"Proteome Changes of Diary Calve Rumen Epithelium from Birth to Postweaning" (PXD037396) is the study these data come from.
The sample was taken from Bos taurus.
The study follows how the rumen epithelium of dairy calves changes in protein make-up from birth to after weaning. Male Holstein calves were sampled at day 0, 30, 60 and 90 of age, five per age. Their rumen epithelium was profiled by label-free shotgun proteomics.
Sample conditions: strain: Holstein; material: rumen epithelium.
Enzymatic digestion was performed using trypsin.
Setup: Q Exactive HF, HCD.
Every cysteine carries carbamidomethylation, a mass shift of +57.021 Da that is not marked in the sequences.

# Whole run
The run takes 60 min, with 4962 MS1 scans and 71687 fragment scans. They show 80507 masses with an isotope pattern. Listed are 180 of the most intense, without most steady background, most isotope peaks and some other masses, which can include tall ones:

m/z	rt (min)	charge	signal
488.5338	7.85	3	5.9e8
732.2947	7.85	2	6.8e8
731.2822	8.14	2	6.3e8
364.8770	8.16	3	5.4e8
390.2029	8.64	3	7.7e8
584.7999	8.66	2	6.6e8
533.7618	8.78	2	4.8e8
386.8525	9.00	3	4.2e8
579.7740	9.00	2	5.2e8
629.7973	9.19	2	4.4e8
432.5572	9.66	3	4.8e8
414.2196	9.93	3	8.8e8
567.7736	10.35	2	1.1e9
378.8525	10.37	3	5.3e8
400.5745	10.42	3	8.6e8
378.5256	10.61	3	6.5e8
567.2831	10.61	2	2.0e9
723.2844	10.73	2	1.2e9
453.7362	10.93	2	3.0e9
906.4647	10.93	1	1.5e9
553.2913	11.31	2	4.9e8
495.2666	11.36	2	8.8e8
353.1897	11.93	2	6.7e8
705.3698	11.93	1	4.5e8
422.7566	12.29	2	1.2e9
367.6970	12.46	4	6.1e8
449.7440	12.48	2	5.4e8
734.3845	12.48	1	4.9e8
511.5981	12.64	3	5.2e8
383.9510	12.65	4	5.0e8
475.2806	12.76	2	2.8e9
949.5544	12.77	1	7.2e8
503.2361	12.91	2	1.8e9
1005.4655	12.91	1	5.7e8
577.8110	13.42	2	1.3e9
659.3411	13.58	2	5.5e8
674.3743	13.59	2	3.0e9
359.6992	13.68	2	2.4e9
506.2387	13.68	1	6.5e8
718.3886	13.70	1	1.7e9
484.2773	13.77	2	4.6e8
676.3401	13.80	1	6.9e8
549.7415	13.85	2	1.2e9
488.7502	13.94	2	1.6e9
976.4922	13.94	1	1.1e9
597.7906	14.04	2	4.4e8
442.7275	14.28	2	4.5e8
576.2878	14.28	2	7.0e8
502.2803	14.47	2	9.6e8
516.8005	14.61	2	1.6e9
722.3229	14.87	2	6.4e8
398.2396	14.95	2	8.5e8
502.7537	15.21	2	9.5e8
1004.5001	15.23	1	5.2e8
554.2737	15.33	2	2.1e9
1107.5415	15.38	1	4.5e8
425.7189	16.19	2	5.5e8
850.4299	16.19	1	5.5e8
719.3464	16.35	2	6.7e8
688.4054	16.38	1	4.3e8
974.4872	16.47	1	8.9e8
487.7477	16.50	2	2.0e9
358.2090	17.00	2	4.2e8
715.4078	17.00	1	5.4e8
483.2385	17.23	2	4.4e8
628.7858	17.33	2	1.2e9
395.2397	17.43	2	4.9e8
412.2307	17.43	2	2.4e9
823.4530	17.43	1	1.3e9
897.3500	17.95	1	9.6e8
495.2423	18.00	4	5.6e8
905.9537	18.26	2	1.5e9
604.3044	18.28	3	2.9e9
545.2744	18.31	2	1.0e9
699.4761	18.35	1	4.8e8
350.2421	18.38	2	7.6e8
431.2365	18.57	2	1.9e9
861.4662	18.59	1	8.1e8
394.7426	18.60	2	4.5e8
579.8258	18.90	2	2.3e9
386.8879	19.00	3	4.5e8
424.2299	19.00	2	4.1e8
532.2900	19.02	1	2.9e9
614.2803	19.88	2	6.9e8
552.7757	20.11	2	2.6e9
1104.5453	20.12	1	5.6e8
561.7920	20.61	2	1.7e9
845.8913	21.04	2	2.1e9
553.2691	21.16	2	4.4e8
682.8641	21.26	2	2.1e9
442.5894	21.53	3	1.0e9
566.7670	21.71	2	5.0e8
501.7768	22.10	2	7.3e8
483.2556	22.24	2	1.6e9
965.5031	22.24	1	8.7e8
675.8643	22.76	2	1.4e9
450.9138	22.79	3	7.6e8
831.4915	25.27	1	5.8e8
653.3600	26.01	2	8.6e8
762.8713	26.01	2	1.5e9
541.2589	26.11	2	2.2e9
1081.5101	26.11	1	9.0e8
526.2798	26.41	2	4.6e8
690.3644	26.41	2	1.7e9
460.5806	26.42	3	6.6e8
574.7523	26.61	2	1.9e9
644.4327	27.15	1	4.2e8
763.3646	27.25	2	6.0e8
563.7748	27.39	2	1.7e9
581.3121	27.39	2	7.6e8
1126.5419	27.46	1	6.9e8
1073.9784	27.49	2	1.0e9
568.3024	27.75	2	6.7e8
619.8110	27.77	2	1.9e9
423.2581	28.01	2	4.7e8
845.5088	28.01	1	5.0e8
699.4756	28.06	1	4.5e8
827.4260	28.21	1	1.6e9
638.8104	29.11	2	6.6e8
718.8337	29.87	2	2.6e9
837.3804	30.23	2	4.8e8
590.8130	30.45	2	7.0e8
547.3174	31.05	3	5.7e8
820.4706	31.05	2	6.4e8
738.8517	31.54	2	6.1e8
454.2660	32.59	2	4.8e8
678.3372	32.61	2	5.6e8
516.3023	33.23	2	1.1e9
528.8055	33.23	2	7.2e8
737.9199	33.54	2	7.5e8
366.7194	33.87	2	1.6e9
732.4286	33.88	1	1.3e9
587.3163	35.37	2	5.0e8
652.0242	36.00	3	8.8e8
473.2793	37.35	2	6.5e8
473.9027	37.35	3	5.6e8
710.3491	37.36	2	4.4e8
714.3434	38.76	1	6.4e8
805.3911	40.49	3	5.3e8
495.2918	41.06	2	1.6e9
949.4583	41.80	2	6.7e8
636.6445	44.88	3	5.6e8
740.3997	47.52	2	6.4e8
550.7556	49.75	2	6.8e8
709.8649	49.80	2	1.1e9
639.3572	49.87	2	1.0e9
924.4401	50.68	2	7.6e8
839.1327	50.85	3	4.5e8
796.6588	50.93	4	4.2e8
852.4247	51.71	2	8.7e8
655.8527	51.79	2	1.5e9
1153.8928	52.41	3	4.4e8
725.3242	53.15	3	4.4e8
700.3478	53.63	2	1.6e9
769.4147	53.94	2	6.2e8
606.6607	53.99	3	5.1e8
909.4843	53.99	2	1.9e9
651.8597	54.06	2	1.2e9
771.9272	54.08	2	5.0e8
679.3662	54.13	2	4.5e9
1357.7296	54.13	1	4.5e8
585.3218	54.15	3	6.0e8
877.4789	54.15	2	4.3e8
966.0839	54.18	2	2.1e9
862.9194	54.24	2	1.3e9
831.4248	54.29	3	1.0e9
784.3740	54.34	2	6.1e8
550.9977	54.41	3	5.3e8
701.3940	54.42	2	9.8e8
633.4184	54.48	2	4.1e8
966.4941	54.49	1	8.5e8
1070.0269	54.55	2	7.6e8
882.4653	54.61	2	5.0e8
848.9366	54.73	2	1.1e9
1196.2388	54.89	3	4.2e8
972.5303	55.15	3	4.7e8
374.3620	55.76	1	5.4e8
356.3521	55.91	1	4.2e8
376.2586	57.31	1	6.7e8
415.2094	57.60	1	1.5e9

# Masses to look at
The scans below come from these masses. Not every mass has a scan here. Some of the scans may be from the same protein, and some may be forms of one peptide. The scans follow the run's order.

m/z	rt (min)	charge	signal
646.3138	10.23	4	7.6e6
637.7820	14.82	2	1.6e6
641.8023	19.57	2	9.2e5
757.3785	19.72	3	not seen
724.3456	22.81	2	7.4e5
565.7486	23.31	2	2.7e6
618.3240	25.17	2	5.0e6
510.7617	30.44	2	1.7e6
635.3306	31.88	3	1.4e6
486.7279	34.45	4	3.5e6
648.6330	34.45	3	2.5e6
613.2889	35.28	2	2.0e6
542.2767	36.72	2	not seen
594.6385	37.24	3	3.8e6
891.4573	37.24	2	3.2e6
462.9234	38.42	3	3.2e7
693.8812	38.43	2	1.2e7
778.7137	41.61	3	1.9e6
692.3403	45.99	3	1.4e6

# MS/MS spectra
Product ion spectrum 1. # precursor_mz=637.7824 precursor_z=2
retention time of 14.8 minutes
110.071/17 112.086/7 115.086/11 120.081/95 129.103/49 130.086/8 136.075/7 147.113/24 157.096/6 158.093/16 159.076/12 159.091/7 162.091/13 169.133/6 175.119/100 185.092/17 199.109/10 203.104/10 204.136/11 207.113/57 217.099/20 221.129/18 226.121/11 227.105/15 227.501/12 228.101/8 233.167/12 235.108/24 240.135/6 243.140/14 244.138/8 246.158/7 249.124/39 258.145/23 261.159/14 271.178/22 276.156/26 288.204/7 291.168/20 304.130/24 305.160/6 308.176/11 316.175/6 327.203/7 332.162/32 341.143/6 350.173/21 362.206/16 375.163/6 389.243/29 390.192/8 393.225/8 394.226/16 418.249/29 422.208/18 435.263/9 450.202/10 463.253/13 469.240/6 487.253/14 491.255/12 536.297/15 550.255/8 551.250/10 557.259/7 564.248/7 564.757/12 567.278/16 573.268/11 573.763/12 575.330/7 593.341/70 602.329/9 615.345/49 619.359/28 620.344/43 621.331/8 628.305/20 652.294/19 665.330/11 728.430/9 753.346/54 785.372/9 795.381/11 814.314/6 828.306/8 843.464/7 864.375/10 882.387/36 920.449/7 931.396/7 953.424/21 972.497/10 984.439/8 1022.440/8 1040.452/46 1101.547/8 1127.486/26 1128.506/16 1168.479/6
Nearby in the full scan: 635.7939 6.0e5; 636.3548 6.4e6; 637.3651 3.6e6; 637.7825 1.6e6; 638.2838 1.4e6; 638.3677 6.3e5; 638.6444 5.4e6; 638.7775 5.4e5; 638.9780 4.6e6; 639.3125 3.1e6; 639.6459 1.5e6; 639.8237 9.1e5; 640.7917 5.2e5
Interpretation: FSSAETTEMSGK
Confidence in the match: near certain, 99%
Peak identities: imm. F = 120.08, y1-H2O = 129.10, y1-NH3 = 130.09, y1 = 147.11, y2 = 204.14, a2 = 207.11, b2-H2O = 217.10, b2 = 235.11, y3 = 291.17, b3-H2O = 304.13, b4-H2O = 375.16, y4 = 422.21, y5 = 551.25, y11 2+ = 564.25, y6 = 652.29, y7 = 753.35, y8-H2O = 864.38, y8 = 882.39, y9 = 953.42, y10-H2O = 1022.44, y10 = 1040.45, y11 = 1127.49
Probably mixed in: ETKPEPMEEDLPENKK (3+), giving y5 = 615.35, y6 = 728.43, y8 = 972.50, y9 = 1101.55

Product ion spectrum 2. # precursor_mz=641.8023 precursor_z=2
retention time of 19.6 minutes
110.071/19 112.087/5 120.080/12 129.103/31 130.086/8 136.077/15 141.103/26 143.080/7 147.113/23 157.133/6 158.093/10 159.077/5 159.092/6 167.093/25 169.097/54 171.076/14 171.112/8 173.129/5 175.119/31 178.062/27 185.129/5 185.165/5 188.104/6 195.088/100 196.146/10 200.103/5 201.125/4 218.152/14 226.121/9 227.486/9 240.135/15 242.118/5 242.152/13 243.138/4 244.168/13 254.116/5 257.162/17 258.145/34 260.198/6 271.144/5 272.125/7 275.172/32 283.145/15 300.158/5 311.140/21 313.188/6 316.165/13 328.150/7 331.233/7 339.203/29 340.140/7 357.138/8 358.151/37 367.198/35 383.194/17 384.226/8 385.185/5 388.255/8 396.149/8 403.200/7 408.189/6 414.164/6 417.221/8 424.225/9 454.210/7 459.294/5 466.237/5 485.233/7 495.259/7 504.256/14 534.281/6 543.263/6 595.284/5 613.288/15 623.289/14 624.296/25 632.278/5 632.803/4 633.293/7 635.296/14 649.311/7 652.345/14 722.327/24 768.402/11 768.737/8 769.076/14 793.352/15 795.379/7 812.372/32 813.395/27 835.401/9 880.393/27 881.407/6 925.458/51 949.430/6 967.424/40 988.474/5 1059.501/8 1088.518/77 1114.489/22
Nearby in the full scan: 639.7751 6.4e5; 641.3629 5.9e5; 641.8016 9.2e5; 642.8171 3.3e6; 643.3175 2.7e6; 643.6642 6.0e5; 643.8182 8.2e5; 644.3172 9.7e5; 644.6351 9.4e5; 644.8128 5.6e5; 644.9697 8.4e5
Interpretation: GHYLCSVYGAR
Confidence in the match: near certain, 99%
Peak identities: imm. H = 110.07, imm. R-NH3 = 112.09, imm. Y = 136.08, y1-NH3 = 158.09, a2 = 167.09, y1 = 175.12, b2 = 195.09, b3-H2O = 340.14, b3 = 358.15, y4 = 466.24, y10 2+ = 613.29, prec-H2O 2+ = 632.80, prec-NH3 2+ = 633.29, y6 = 652.35, y7 = 812.37, y8 = 925.46, y9 = 1088.52

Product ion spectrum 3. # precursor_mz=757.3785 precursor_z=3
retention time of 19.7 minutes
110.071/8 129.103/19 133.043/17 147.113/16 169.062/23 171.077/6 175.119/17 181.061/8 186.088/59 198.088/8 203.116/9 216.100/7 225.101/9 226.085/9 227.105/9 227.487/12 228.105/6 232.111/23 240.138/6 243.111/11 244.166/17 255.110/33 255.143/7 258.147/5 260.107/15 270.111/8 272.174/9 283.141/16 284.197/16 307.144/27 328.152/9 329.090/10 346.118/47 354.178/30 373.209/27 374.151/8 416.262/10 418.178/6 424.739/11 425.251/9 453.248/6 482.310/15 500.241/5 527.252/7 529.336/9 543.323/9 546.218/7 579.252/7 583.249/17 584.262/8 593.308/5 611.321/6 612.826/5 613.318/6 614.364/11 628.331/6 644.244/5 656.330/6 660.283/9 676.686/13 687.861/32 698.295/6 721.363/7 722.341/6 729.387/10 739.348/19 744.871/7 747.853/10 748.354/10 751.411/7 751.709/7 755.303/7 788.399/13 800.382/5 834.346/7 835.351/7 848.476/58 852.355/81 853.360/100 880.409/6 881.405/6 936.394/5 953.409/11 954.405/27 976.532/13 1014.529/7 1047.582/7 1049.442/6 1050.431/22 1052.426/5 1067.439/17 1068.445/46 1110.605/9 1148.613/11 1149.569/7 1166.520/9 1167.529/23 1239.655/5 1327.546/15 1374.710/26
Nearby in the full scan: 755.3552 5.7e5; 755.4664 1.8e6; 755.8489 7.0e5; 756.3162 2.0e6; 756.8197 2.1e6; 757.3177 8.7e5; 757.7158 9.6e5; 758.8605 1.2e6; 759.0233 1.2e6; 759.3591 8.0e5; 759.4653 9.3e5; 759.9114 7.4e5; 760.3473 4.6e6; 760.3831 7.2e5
Interpretation: QNPGQAVSNPETAQPHAGTLPR
Confidence in the match: near certain, 99%
Peak identities: imm. H = 110.07, y1 = 175.12, b2-H2O = 225.10, b2-NH3 = 226.09, b2 = 243.11, y2-NH3 = 255.14, internal AVS = 258.15, y2 = 272.17, internal PGQ = 283.14, internal PET = 328.15, internal PGQA = 354.18, y8 2+ = 424.74, internal PGQAV = 453.25, y5 = 543.32, b6-NH3 = 579.25, y6 = 614.36, y13 2+ = 687.86, y14 2+ = 744.87, y7 = 751.41, prec-NH3 3+ = 751.71, y15 2+ = 788.40, y8 = 848.48, y9 = 976.53, y20 2+ = 1014.53, y10 = 1047.58, y11 = 1148.61, y13 = 1374.71

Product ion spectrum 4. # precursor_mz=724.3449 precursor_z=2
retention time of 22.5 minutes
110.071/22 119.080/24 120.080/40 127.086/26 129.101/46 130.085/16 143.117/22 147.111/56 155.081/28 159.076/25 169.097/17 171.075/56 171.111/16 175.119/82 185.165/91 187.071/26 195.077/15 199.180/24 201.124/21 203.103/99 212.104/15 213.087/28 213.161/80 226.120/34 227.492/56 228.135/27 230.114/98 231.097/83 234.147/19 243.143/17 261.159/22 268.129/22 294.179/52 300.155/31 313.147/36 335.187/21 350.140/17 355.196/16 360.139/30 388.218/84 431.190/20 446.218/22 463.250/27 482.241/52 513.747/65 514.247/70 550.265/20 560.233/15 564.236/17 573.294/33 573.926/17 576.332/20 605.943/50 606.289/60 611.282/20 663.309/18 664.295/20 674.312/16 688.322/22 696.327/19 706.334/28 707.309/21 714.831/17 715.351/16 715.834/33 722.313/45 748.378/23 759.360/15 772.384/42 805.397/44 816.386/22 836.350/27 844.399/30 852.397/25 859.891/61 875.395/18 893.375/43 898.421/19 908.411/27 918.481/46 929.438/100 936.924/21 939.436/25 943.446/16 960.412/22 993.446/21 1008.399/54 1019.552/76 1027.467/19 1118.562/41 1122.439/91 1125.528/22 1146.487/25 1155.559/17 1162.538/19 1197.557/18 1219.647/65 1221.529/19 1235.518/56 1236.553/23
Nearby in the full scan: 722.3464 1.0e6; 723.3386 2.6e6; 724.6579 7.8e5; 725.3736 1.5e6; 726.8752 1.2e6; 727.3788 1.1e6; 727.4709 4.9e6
Interpretation: LVINN[Deamidated]GNGTMEER
Confidence in the match: near certain, 99%
Peak identities: y1 = 175.12, a2 = 185.17, b2 = 213.16, y4 = 564.24, prec-H2O 2+ = 715.35, prec-NH3 2+ = 715.83, y6 = 722.31, y7 = 836.35, y8 = 893.38, y9 = 1008.40, y10 = 1122.44, y11 = 1235.52

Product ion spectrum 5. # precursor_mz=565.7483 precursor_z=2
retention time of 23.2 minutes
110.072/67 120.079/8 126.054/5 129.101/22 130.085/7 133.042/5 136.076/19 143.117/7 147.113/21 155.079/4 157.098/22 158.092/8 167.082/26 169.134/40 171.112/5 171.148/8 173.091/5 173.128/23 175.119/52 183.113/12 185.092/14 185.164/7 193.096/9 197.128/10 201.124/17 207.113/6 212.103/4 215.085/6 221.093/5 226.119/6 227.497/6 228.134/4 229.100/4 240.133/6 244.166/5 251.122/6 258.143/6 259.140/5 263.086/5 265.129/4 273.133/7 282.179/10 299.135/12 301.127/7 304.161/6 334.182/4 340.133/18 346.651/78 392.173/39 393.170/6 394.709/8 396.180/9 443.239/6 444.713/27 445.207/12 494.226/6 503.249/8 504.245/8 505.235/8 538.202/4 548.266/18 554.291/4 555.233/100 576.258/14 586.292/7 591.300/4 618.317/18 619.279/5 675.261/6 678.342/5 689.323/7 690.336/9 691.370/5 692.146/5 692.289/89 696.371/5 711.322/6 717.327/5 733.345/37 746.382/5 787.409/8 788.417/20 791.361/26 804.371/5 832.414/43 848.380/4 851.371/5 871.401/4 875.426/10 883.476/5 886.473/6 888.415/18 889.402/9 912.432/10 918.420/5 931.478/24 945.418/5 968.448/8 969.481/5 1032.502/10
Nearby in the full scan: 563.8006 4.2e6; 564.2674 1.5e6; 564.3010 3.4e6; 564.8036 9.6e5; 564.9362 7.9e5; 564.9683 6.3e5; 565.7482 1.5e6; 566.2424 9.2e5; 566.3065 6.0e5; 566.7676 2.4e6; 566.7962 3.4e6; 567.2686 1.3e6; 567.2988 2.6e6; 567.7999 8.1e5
Interpretation: [Gln->pyro-Glu]-QMPVHYGCR
Confidence in the match: near certain, 99%
Peak identities: imm. H = 110.07, imm. C(cam) = 133.04, imm. Y = 136.08, y1-NH3 = 158.09, internal PV-CO = 169.13, y1 = 175.12, internal YG-CO = 193.10, internal PV = 197.13, a2 = 215.09, internal YG = 221.09, internal MP = 229.10, b3 = 340.13, y5 2+ = 346.65, y3 = 392.17, y6 2+ = 396.18, y7 2+ = 444.71, y4-NH3 = 538.20, a5 = 548.27, y4 = 555.23, b5 = 576.26, y5-NH3 = 675.26, y5 = 692.29, y6 = 791.36, y7-NH3 = 871.40, y7 = 888.42
Probably mixed in: VTVVDINESR (2+), giving b2 = 201.12, y4 = 505.24, y5 = 618.32, y6 = 733.35, y7 = 832.41

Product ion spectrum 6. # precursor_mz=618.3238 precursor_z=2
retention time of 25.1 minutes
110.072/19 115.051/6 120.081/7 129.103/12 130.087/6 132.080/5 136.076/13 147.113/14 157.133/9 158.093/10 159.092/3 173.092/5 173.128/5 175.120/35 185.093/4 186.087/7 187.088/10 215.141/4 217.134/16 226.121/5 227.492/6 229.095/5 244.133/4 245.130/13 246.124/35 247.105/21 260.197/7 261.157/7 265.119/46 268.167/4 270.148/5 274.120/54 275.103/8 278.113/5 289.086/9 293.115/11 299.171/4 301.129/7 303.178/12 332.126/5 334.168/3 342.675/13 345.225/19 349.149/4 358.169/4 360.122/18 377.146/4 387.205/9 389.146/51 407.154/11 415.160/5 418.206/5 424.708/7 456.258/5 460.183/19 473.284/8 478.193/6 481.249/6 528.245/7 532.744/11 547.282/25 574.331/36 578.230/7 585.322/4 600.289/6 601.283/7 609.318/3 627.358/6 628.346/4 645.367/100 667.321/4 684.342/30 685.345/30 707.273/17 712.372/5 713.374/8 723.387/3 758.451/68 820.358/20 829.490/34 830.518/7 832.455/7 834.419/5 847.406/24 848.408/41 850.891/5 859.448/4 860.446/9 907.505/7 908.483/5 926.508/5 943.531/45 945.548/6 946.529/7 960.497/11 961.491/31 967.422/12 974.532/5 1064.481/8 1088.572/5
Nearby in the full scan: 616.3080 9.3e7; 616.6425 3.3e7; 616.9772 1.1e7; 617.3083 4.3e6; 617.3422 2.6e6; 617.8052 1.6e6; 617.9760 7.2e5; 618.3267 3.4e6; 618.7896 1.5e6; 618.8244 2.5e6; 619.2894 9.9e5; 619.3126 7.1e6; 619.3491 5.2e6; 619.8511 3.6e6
Interpretation: EYNALATQGIR
Confidence in the match: near certain, 99%
Peak identities: imm. Y = 136.08, y1-NH3 = 158.09, internal AT = 173.09, y1 = 175.12, internal NA = 186.09, a2 = 265.12, b2-H2O = 275.10, internal YN = 278.11, b2 = 293.12, internal NAL = 299.17, y3 = 345.23, internal YNA = 349.15, internal ATQG = 358.17, b3-H2O = 389.15, b3 = 407.15, y4-NH3 = 456.26, b4-H2O = 460.18, y4 = 473.28, b4 = 478.19, y5 = 574.33, prec-H2O 2+ = 609.32, y6-H2O = 627.36, y6-NH3 = 628.35, y6 = 645.37, y7 = 758.45, y8 = 829.49, y9-NH3 = 926.51, y9 = 943.53

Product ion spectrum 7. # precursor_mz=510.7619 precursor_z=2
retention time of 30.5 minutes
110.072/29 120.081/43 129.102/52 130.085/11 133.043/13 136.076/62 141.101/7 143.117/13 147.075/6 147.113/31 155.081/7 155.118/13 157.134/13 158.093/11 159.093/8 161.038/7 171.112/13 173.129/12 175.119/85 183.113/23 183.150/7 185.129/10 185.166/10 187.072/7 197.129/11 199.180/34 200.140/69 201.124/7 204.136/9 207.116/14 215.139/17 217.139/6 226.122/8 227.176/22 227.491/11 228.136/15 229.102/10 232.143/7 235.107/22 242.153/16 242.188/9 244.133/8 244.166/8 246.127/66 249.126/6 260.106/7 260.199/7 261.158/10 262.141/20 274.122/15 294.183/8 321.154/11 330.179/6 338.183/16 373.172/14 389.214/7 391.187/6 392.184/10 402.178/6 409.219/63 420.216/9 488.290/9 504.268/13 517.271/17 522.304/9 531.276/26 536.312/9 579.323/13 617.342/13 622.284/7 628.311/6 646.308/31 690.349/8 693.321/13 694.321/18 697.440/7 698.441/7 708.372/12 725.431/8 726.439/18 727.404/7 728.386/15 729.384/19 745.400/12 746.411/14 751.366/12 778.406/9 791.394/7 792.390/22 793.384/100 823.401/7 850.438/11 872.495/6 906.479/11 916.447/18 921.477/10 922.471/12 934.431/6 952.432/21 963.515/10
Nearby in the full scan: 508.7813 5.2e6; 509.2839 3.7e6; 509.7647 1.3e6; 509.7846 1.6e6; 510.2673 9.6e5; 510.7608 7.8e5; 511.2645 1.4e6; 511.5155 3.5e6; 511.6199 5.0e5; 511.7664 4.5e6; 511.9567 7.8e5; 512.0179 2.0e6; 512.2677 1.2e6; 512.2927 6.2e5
Interpretation: NLFEQVDR
Confidence in the match: near certain, 99%
Peak identities: imm. F = 120.08, y1-NH3 = 158.09, y1 = 175.12, a2 = 200.14, b2 = 228.14, y3 = 389.21, y4 = 517.27, y5-H2O = 628.31, y5 = 646.31, y6 = 793.38, y7 = 906.48

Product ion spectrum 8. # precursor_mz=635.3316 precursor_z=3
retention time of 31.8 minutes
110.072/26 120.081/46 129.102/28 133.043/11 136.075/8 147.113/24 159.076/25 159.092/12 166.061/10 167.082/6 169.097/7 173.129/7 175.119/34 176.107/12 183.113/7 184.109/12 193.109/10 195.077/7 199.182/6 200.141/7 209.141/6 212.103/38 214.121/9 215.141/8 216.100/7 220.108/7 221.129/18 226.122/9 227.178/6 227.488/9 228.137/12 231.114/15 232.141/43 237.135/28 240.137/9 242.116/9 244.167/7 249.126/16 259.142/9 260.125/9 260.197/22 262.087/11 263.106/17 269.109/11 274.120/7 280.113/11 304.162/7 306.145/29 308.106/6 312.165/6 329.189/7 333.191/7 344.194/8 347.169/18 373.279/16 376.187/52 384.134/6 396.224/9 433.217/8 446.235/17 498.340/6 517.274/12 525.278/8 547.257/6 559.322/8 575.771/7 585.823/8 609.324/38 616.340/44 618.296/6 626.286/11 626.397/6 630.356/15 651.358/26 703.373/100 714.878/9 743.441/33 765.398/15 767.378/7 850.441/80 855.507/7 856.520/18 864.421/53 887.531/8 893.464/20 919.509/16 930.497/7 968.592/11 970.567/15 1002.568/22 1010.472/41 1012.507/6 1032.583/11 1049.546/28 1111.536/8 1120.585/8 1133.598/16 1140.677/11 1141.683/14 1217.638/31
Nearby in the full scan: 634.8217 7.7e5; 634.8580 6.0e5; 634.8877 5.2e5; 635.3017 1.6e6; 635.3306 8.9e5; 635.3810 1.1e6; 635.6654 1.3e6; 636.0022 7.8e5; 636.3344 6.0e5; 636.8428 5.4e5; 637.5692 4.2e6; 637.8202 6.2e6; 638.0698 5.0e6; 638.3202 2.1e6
Interpretation: FTLNPNPAGVQNPHIER
Confidence in the match: near certain, 99%
Peak identities: imm. H = 110.07, imm. F = 120.08, y1 = 175.12, a2 = 221.13, b2-H2O = 231.11, b2 = 249.13, y2 = 304.16, b3-H2O = 344.19, y9 2+ = 525.28, y11 2+ = 609.32, y5 = 651.36, y13 2+ = 714.88, y6 = 765.40, b7-NH3 = 767.38, y7 = 893.46, y9 = 1049.55, y10 = 1120.59, y11 = 1217.64

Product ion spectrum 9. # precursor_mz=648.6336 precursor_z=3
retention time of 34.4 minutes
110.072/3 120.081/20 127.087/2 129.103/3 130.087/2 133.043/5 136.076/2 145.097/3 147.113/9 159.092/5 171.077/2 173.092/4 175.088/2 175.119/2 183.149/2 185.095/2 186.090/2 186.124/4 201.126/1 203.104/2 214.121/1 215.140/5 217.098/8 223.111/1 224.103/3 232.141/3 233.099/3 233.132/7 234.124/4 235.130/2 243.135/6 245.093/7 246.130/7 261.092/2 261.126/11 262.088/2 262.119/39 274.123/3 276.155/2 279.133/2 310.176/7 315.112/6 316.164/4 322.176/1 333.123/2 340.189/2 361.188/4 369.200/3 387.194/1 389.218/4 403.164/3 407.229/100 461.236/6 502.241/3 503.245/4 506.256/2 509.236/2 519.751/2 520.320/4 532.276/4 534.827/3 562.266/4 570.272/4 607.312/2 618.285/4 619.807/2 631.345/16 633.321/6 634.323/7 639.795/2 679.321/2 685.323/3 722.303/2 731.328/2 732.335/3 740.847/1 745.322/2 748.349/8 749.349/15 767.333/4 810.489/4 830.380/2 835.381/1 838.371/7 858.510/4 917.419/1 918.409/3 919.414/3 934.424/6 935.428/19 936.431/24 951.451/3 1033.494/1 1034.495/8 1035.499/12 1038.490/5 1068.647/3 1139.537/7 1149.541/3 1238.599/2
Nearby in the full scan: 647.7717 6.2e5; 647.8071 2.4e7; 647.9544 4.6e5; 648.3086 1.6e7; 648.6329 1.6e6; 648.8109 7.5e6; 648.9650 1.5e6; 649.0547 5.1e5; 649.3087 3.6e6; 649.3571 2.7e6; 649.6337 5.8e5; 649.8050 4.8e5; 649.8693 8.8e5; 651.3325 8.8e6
Interpretation: ATCIEMVTSLACTHHGR
Confidence in the match: very likely, 90%
Peak identities: imm. H = 110.07, imm. C(cam) = 133.04, a2 = 145.10, b2 = 173.09, y1 = 175.12, y2 = 232.14, b3-H2O = 315.11, b3 = 333.12, y3 = 369.20, y4 = 506.26, y9 2+ = 519.75, y10 2+ = 570.27, y5 = 607.31, y11 2+ = 619.81, y12 2+ = 685.32, y13-H2O 2+ = 740.85, y6 = 767.33, y7 = 838.37, y8-NH3 = 934.42, y8 = 951.45, y9 = 1038.49, y10 = 1139.54, y11 = 1238.60

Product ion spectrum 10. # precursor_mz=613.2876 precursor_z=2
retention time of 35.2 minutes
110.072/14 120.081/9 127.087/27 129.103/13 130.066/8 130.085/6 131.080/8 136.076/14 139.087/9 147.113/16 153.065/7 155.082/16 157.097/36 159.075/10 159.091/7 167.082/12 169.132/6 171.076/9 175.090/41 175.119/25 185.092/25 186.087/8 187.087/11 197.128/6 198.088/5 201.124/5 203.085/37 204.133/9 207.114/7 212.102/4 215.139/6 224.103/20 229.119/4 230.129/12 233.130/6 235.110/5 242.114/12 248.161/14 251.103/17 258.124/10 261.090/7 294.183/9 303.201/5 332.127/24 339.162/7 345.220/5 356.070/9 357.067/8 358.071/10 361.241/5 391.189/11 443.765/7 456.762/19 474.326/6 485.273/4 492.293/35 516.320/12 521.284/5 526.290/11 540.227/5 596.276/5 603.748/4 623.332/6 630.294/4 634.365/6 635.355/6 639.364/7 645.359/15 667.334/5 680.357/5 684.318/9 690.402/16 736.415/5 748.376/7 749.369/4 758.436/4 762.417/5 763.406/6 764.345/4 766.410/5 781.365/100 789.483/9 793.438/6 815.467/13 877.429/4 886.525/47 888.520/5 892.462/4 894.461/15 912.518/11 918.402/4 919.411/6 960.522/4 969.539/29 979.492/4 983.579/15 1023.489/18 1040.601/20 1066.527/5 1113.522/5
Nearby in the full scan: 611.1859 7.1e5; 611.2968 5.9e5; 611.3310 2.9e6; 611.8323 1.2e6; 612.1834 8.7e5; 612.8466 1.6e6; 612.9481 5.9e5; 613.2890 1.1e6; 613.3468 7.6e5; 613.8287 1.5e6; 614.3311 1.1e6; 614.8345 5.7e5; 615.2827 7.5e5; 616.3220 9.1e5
Interpretation: AMELPSMYQR
Confidence in the match: near certain, 98%
Peak identities: imm. Y = 136.08, a2 = 175.09, y1 = 175.12, b2 = 203.09, b3 = 332.13, y6 2+ = 391.19, y5 = 684.32, y6-NH3 = 764.35, y6 = 781.37, y7-NH3 = 877.43, y7 = 894.46, y8 = 1023.49

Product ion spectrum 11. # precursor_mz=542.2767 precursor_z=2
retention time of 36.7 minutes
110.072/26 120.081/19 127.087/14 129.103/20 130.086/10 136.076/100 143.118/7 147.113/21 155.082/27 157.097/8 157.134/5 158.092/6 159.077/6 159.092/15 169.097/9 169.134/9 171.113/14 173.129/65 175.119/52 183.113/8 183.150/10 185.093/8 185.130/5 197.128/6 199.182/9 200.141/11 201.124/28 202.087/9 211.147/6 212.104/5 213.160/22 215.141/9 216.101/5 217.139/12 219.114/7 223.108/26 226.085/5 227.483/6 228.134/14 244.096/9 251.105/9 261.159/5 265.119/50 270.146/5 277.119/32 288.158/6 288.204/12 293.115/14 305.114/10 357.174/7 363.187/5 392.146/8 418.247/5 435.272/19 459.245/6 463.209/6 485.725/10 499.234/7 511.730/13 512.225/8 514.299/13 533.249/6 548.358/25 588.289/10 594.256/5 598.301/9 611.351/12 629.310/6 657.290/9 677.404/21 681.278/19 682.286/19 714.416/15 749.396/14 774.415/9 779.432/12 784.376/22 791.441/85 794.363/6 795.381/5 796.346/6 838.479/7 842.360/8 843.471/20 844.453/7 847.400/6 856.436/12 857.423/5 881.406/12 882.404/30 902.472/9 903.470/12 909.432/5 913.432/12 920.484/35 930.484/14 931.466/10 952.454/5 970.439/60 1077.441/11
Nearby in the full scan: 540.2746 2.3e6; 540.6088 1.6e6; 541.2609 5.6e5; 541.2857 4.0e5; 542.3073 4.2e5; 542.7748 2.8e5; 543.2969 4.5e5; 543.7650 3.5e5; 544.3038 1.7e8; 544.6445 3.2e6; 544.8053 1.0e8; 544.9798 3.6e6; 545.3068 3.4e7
Interpretation: YENELFLR
Confidence in the match: near certain, 99%
Peak identities: imm. F = 120.08, imm. Y = 136.08, y1-NH3 = 158.09, y1 = 175.12, a2 = 265.12, y2 = 288.20, b2 = 293.12, internal NEL = 357.17, y3-NH3 = 418.25, y3 = 435.27, y4 = 548.36, y5 = 677.40, y6-NH3 = 774.42, y6 = 791.44, b6 = 796.35, y7-H2O = 902.47, y7-NH3 = 903.47, b7 = 909.43, y7 = 920.48

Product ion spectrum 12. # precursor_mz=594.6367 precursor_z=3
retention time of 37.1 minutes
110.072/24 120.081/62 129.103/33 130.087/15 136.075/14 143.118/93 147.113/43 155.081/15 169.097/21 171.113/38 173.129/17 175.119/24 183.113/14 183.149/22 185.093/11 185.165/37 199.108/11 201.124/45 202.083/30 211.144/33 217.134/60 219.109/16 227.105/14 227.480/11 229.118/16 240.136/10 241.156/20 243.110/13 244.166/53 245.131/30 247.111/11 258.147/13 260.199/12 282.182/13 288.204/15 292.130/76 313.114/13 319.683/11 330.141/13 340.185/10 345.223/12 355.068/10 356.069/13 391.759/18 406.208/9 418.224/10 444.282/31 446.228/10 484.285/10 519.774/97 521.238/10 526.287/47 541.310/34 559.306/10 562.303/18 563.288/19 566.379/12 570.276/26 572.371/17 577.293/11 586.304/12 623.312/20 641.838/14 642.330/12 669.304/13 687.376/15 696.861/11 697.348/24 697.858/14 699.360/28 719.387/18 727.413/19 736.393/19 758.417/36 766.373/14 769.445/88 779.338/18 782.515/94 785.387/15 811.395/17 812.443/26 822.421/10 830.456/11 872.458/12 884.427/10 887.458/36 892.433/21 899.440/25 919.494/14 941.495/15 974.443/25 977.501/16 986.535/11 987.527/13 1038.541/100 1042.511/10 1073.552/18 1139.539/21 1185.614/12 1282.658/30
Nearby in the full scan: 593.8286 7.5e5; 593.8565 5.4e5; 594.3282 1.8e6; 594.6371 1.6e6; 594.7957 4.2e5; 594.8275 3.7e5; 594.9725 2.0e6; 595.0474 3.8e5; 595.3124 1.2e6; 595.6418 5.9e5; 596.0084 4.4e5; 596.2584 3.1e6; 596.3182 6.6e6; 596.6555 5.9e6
Interpretation: GISNQPFPELHCAALK
Confidence in the match: near certain, 99%
Peak identities: imm. H = 110.07, imm. F = 120.08, y1-H2O = 129.10, y1-NH3 = 130.09, a2 = 143.12, y1 = 147.11, b2 = 171.11, b3-H2O = 240.14, b3 = 258.15, y2 = 260.20, internal SNQ = 330.14, internal PEL = 340.19, y9 2+ = 519.77, y5 = 562.30, y11 2+ = 641.84, y12-H2O 2+ = 696.86, y12-NH3 2+ = 697.35, y6 = 699.36, y7 = 812.44, y8 = 941.50, y9 = 1038.54, y10 = 1185.61, y11 = 1282.66
Probably mixed in: LSVEADINGLR (2+), giving y1 = 175.12, b2 = 201.12, y2 = 288.20, y3 = 345.22, y6 = 687.38, y7 = 758.42, y8 = 887.46, y9 = 986.54

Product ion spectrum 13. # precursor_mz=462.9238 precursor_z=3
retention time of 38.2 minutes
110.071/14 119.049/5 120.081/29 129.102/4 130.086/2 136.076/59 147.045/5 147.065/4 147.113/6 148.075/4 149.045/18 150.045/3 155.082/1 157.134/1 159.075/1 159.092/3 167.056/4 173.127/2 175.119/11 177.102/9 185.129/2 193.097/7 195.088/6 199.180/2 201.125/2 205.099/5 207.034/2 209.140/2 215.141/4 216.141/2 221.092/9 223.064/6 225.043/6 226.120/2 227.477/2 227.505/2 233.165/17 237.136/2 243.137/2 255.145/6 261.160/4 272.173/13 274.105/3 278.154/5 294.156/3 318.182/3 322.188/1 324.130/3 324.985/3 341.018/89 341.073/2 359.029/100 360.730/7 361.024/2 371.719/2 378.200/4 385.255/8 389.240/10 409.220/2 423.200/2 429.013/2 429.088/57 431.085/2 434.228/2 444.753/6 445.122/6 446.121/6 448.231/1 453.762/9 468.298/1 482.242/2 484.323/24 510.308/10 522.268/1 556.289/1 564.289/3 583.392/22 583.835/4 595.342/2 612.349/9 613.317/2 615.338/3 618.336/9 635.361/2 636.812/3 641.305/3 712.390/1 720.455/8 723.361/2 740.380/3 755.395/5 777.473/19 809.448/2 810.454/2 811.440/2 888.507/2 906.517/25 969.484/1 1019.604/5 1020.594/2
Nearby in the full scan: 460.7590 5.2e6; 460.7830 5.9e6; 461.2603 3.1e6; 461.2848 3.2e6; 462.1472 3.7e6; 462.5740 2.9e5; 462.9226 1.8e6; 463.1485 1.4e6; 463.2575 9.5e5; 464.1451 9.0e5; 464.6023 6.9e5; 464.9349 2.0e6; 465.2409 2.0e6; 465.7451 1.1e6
Interpretation: YGFIEGHVVIPR
Confidence in the match: near certain, 99%
Peak identities: imm. H = 110.07, imm. F = 120.08, imm. Y = 136.08, y1 = 175.12, a2 = 193.10, b2 = 221.09, y2-NH3 = 255.15, y2 = 272.17, internal GHV = 294.16, internal GFI = 318.18, internal EGH = 324.13, y6 2+ = 360.73, y3 = 385.26, y7 2+ = 389.24, internal EGHV = 423.20, y8-H2O 2+ = 444.75, y8 2+ = 453.76, y4 = 484.32, y9 2+ = 510.31, y5 = 583.39, y10 2+ = 583.84, y11 2+ = 612.35, y6 = 720.46, y7 = 777.47, y8-H2O = 888.51, y8 = 906.52, y9 = 1019.60

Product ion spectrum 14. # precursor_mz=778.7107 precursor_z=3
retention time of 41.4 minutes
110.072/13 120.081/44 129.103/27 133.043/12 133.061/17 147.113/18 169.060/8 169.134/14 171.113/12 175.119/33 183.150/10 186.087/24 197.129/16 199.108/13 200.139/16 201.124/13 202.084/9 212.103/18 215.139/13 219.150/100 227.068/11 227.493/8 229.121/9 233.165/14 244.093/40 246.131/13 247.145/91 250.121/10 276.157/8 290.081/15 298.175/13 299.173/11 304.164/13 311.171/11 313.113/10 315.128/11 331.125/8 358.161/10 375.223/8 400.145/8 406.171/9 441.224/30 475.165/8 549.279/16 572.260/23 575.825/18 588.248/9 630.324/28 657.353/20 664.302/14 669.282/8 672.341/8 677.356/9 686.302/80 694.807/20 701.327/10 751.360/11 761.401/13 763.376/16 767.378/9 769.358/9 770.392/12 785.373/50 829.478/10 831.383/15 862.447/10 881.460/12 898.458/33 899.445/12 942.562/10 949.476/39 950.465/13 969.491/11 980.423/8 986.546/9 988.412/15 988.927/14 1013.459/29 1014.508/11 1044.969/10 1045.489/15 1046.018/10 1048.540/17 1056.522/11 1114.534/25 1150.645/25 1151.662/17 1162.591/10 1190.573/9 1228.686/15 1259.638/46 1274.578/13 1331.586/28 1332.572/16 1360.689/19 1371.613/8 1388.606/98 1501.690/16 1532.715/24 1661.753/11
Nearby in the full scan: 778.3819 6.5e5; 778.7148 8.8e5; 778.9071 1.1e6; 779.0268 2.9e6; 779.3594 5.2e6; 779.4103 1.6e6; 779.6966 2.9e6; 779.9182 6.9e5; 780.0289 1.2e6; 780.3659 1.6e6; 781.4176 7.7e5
Interpretation: DQSSALAKPSQDEELMEVVEK isolated at M+1
Confidence in the match: likely, 80%
Runners-up: DQSSALAKPSQ[Deamidated]DEELMEVVEK [long shot, 10%]; something else [long shot, 10%]
The 1 Da shift has two readings: isotope or deamidation.
Peak identities (best match): y1-H2O = 129.10, y1 = 147.11, b2-NH3 = 227.07, b2 = 244.09, y2 = 276.16, b3-H2O = 313.11, b3 = 331.13, y3 = 375.22, b4-H2O = 400.15, b9-NH3 2+ = 441.22, b9 = 898.46, y17-H2O 2+ = 949.48, y13 = 1532.72

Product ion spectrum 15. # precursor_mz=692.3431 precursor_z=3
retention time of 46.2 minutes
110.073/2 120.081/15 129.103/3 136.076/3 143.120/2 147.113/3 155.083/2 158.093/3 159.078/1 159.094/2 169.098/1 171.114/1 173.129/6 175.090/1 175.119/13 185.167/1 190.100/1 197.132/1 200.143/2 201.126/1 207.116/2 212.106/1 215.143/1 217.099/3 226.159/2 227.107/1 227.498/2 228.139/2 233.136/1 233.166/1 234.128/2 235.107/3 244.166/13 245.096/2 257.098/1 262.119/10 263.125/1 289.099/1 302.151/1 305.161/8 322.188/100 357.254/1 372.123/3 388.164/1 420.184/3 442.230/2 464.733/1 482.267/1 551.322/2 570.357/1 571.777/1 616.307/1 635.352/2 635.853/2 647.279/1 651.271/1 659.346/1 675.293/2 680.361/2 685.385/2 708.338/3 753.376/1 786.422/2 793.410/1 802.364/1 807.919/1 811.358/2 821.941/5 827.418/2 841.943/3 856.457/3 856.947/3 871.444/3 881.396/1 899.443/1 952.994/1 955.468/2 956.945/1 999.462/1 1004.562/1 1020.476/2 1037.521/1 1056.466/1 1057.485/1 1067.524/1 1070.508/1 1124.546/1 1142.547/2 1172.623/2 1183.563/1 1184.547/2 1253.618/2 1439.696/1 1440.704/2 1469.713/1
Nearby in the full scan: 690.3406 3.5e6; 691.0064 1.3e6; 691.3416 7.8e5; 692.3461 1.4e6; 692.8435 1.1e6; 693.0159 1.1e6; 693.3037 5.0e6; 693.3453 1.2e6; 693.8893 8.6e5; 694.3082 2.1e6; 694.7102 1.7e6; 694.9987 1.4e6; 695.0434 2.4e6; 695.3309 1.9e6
Interpretation: not identified

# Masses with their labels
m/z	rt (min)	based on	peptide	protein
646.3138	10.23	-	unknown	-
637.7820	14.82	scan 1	FSSAETTEMSGK	DHRS1
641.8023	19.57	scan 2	GHYLCSVYGAR	DHRS1
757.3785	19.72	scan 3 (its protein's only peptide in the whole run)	QNPGQAVSNPETAQPHAGTLPR	ARHGAP17 (rests on one peptide)
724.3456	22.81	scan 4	LVINN[Deamidated]GNGTMEER	CD44
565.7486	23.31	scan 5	[Gln->pyro-Glu]-QMPVHYGCR	BCKDHA
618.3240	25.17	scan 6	EYNALATQGIR	AAMDC
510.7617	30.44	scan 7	NLFEQVDR	DHRS1
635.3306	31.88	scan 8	FTLNPNPAGVQNPHIER	MAP2K4
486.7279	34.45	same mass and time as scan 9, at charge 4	ATCIEMVTSLACTHHGR	PSMD5
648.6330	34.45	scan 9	ATCIEMVTSLACTHHGR	PSMD5
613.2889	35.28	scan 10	AMELPSMYQR	PHB2
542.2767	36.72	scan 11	YENELFLR	XDH
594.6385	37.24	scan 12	GISNQPFPELHCAALK	PSMD5
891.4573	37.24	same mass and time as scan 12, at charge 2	GISNQPFPELHCAALK	PSMD5
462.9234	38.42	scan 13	YGFIEGHVVIPR	CD44
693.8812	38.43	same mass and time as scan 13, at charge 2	YGFIEGHVVIPR	CD44
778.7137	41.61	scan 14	DQSSALAKPSQDEELMEVVEK isolated at M+1 (uncertain)	SRRM2
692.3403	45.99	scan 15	unknown	-

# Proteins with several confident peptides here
- Scans 1, 2 and 7: 3 peptides of Dehydrogenase/reductase (SDR family) member 1 (DHRS1, Q2KIS4). These scans cover residues 73-80, 126-136 and 222-233 of its 312 residues.
- Scans 4 and 13: 2 peptides of CD44 antigen (CD44, Q29423). These scans cover residues 79-90 and 306-318 of its 366 residues.
- Scans 9 and 12: 2 peptides of 26S proteasome non-ATPase regulatory subunit 5 (PSMD5, Q0P5A6). These scans cover residues 225-241 and 400-415 of its 503 residues.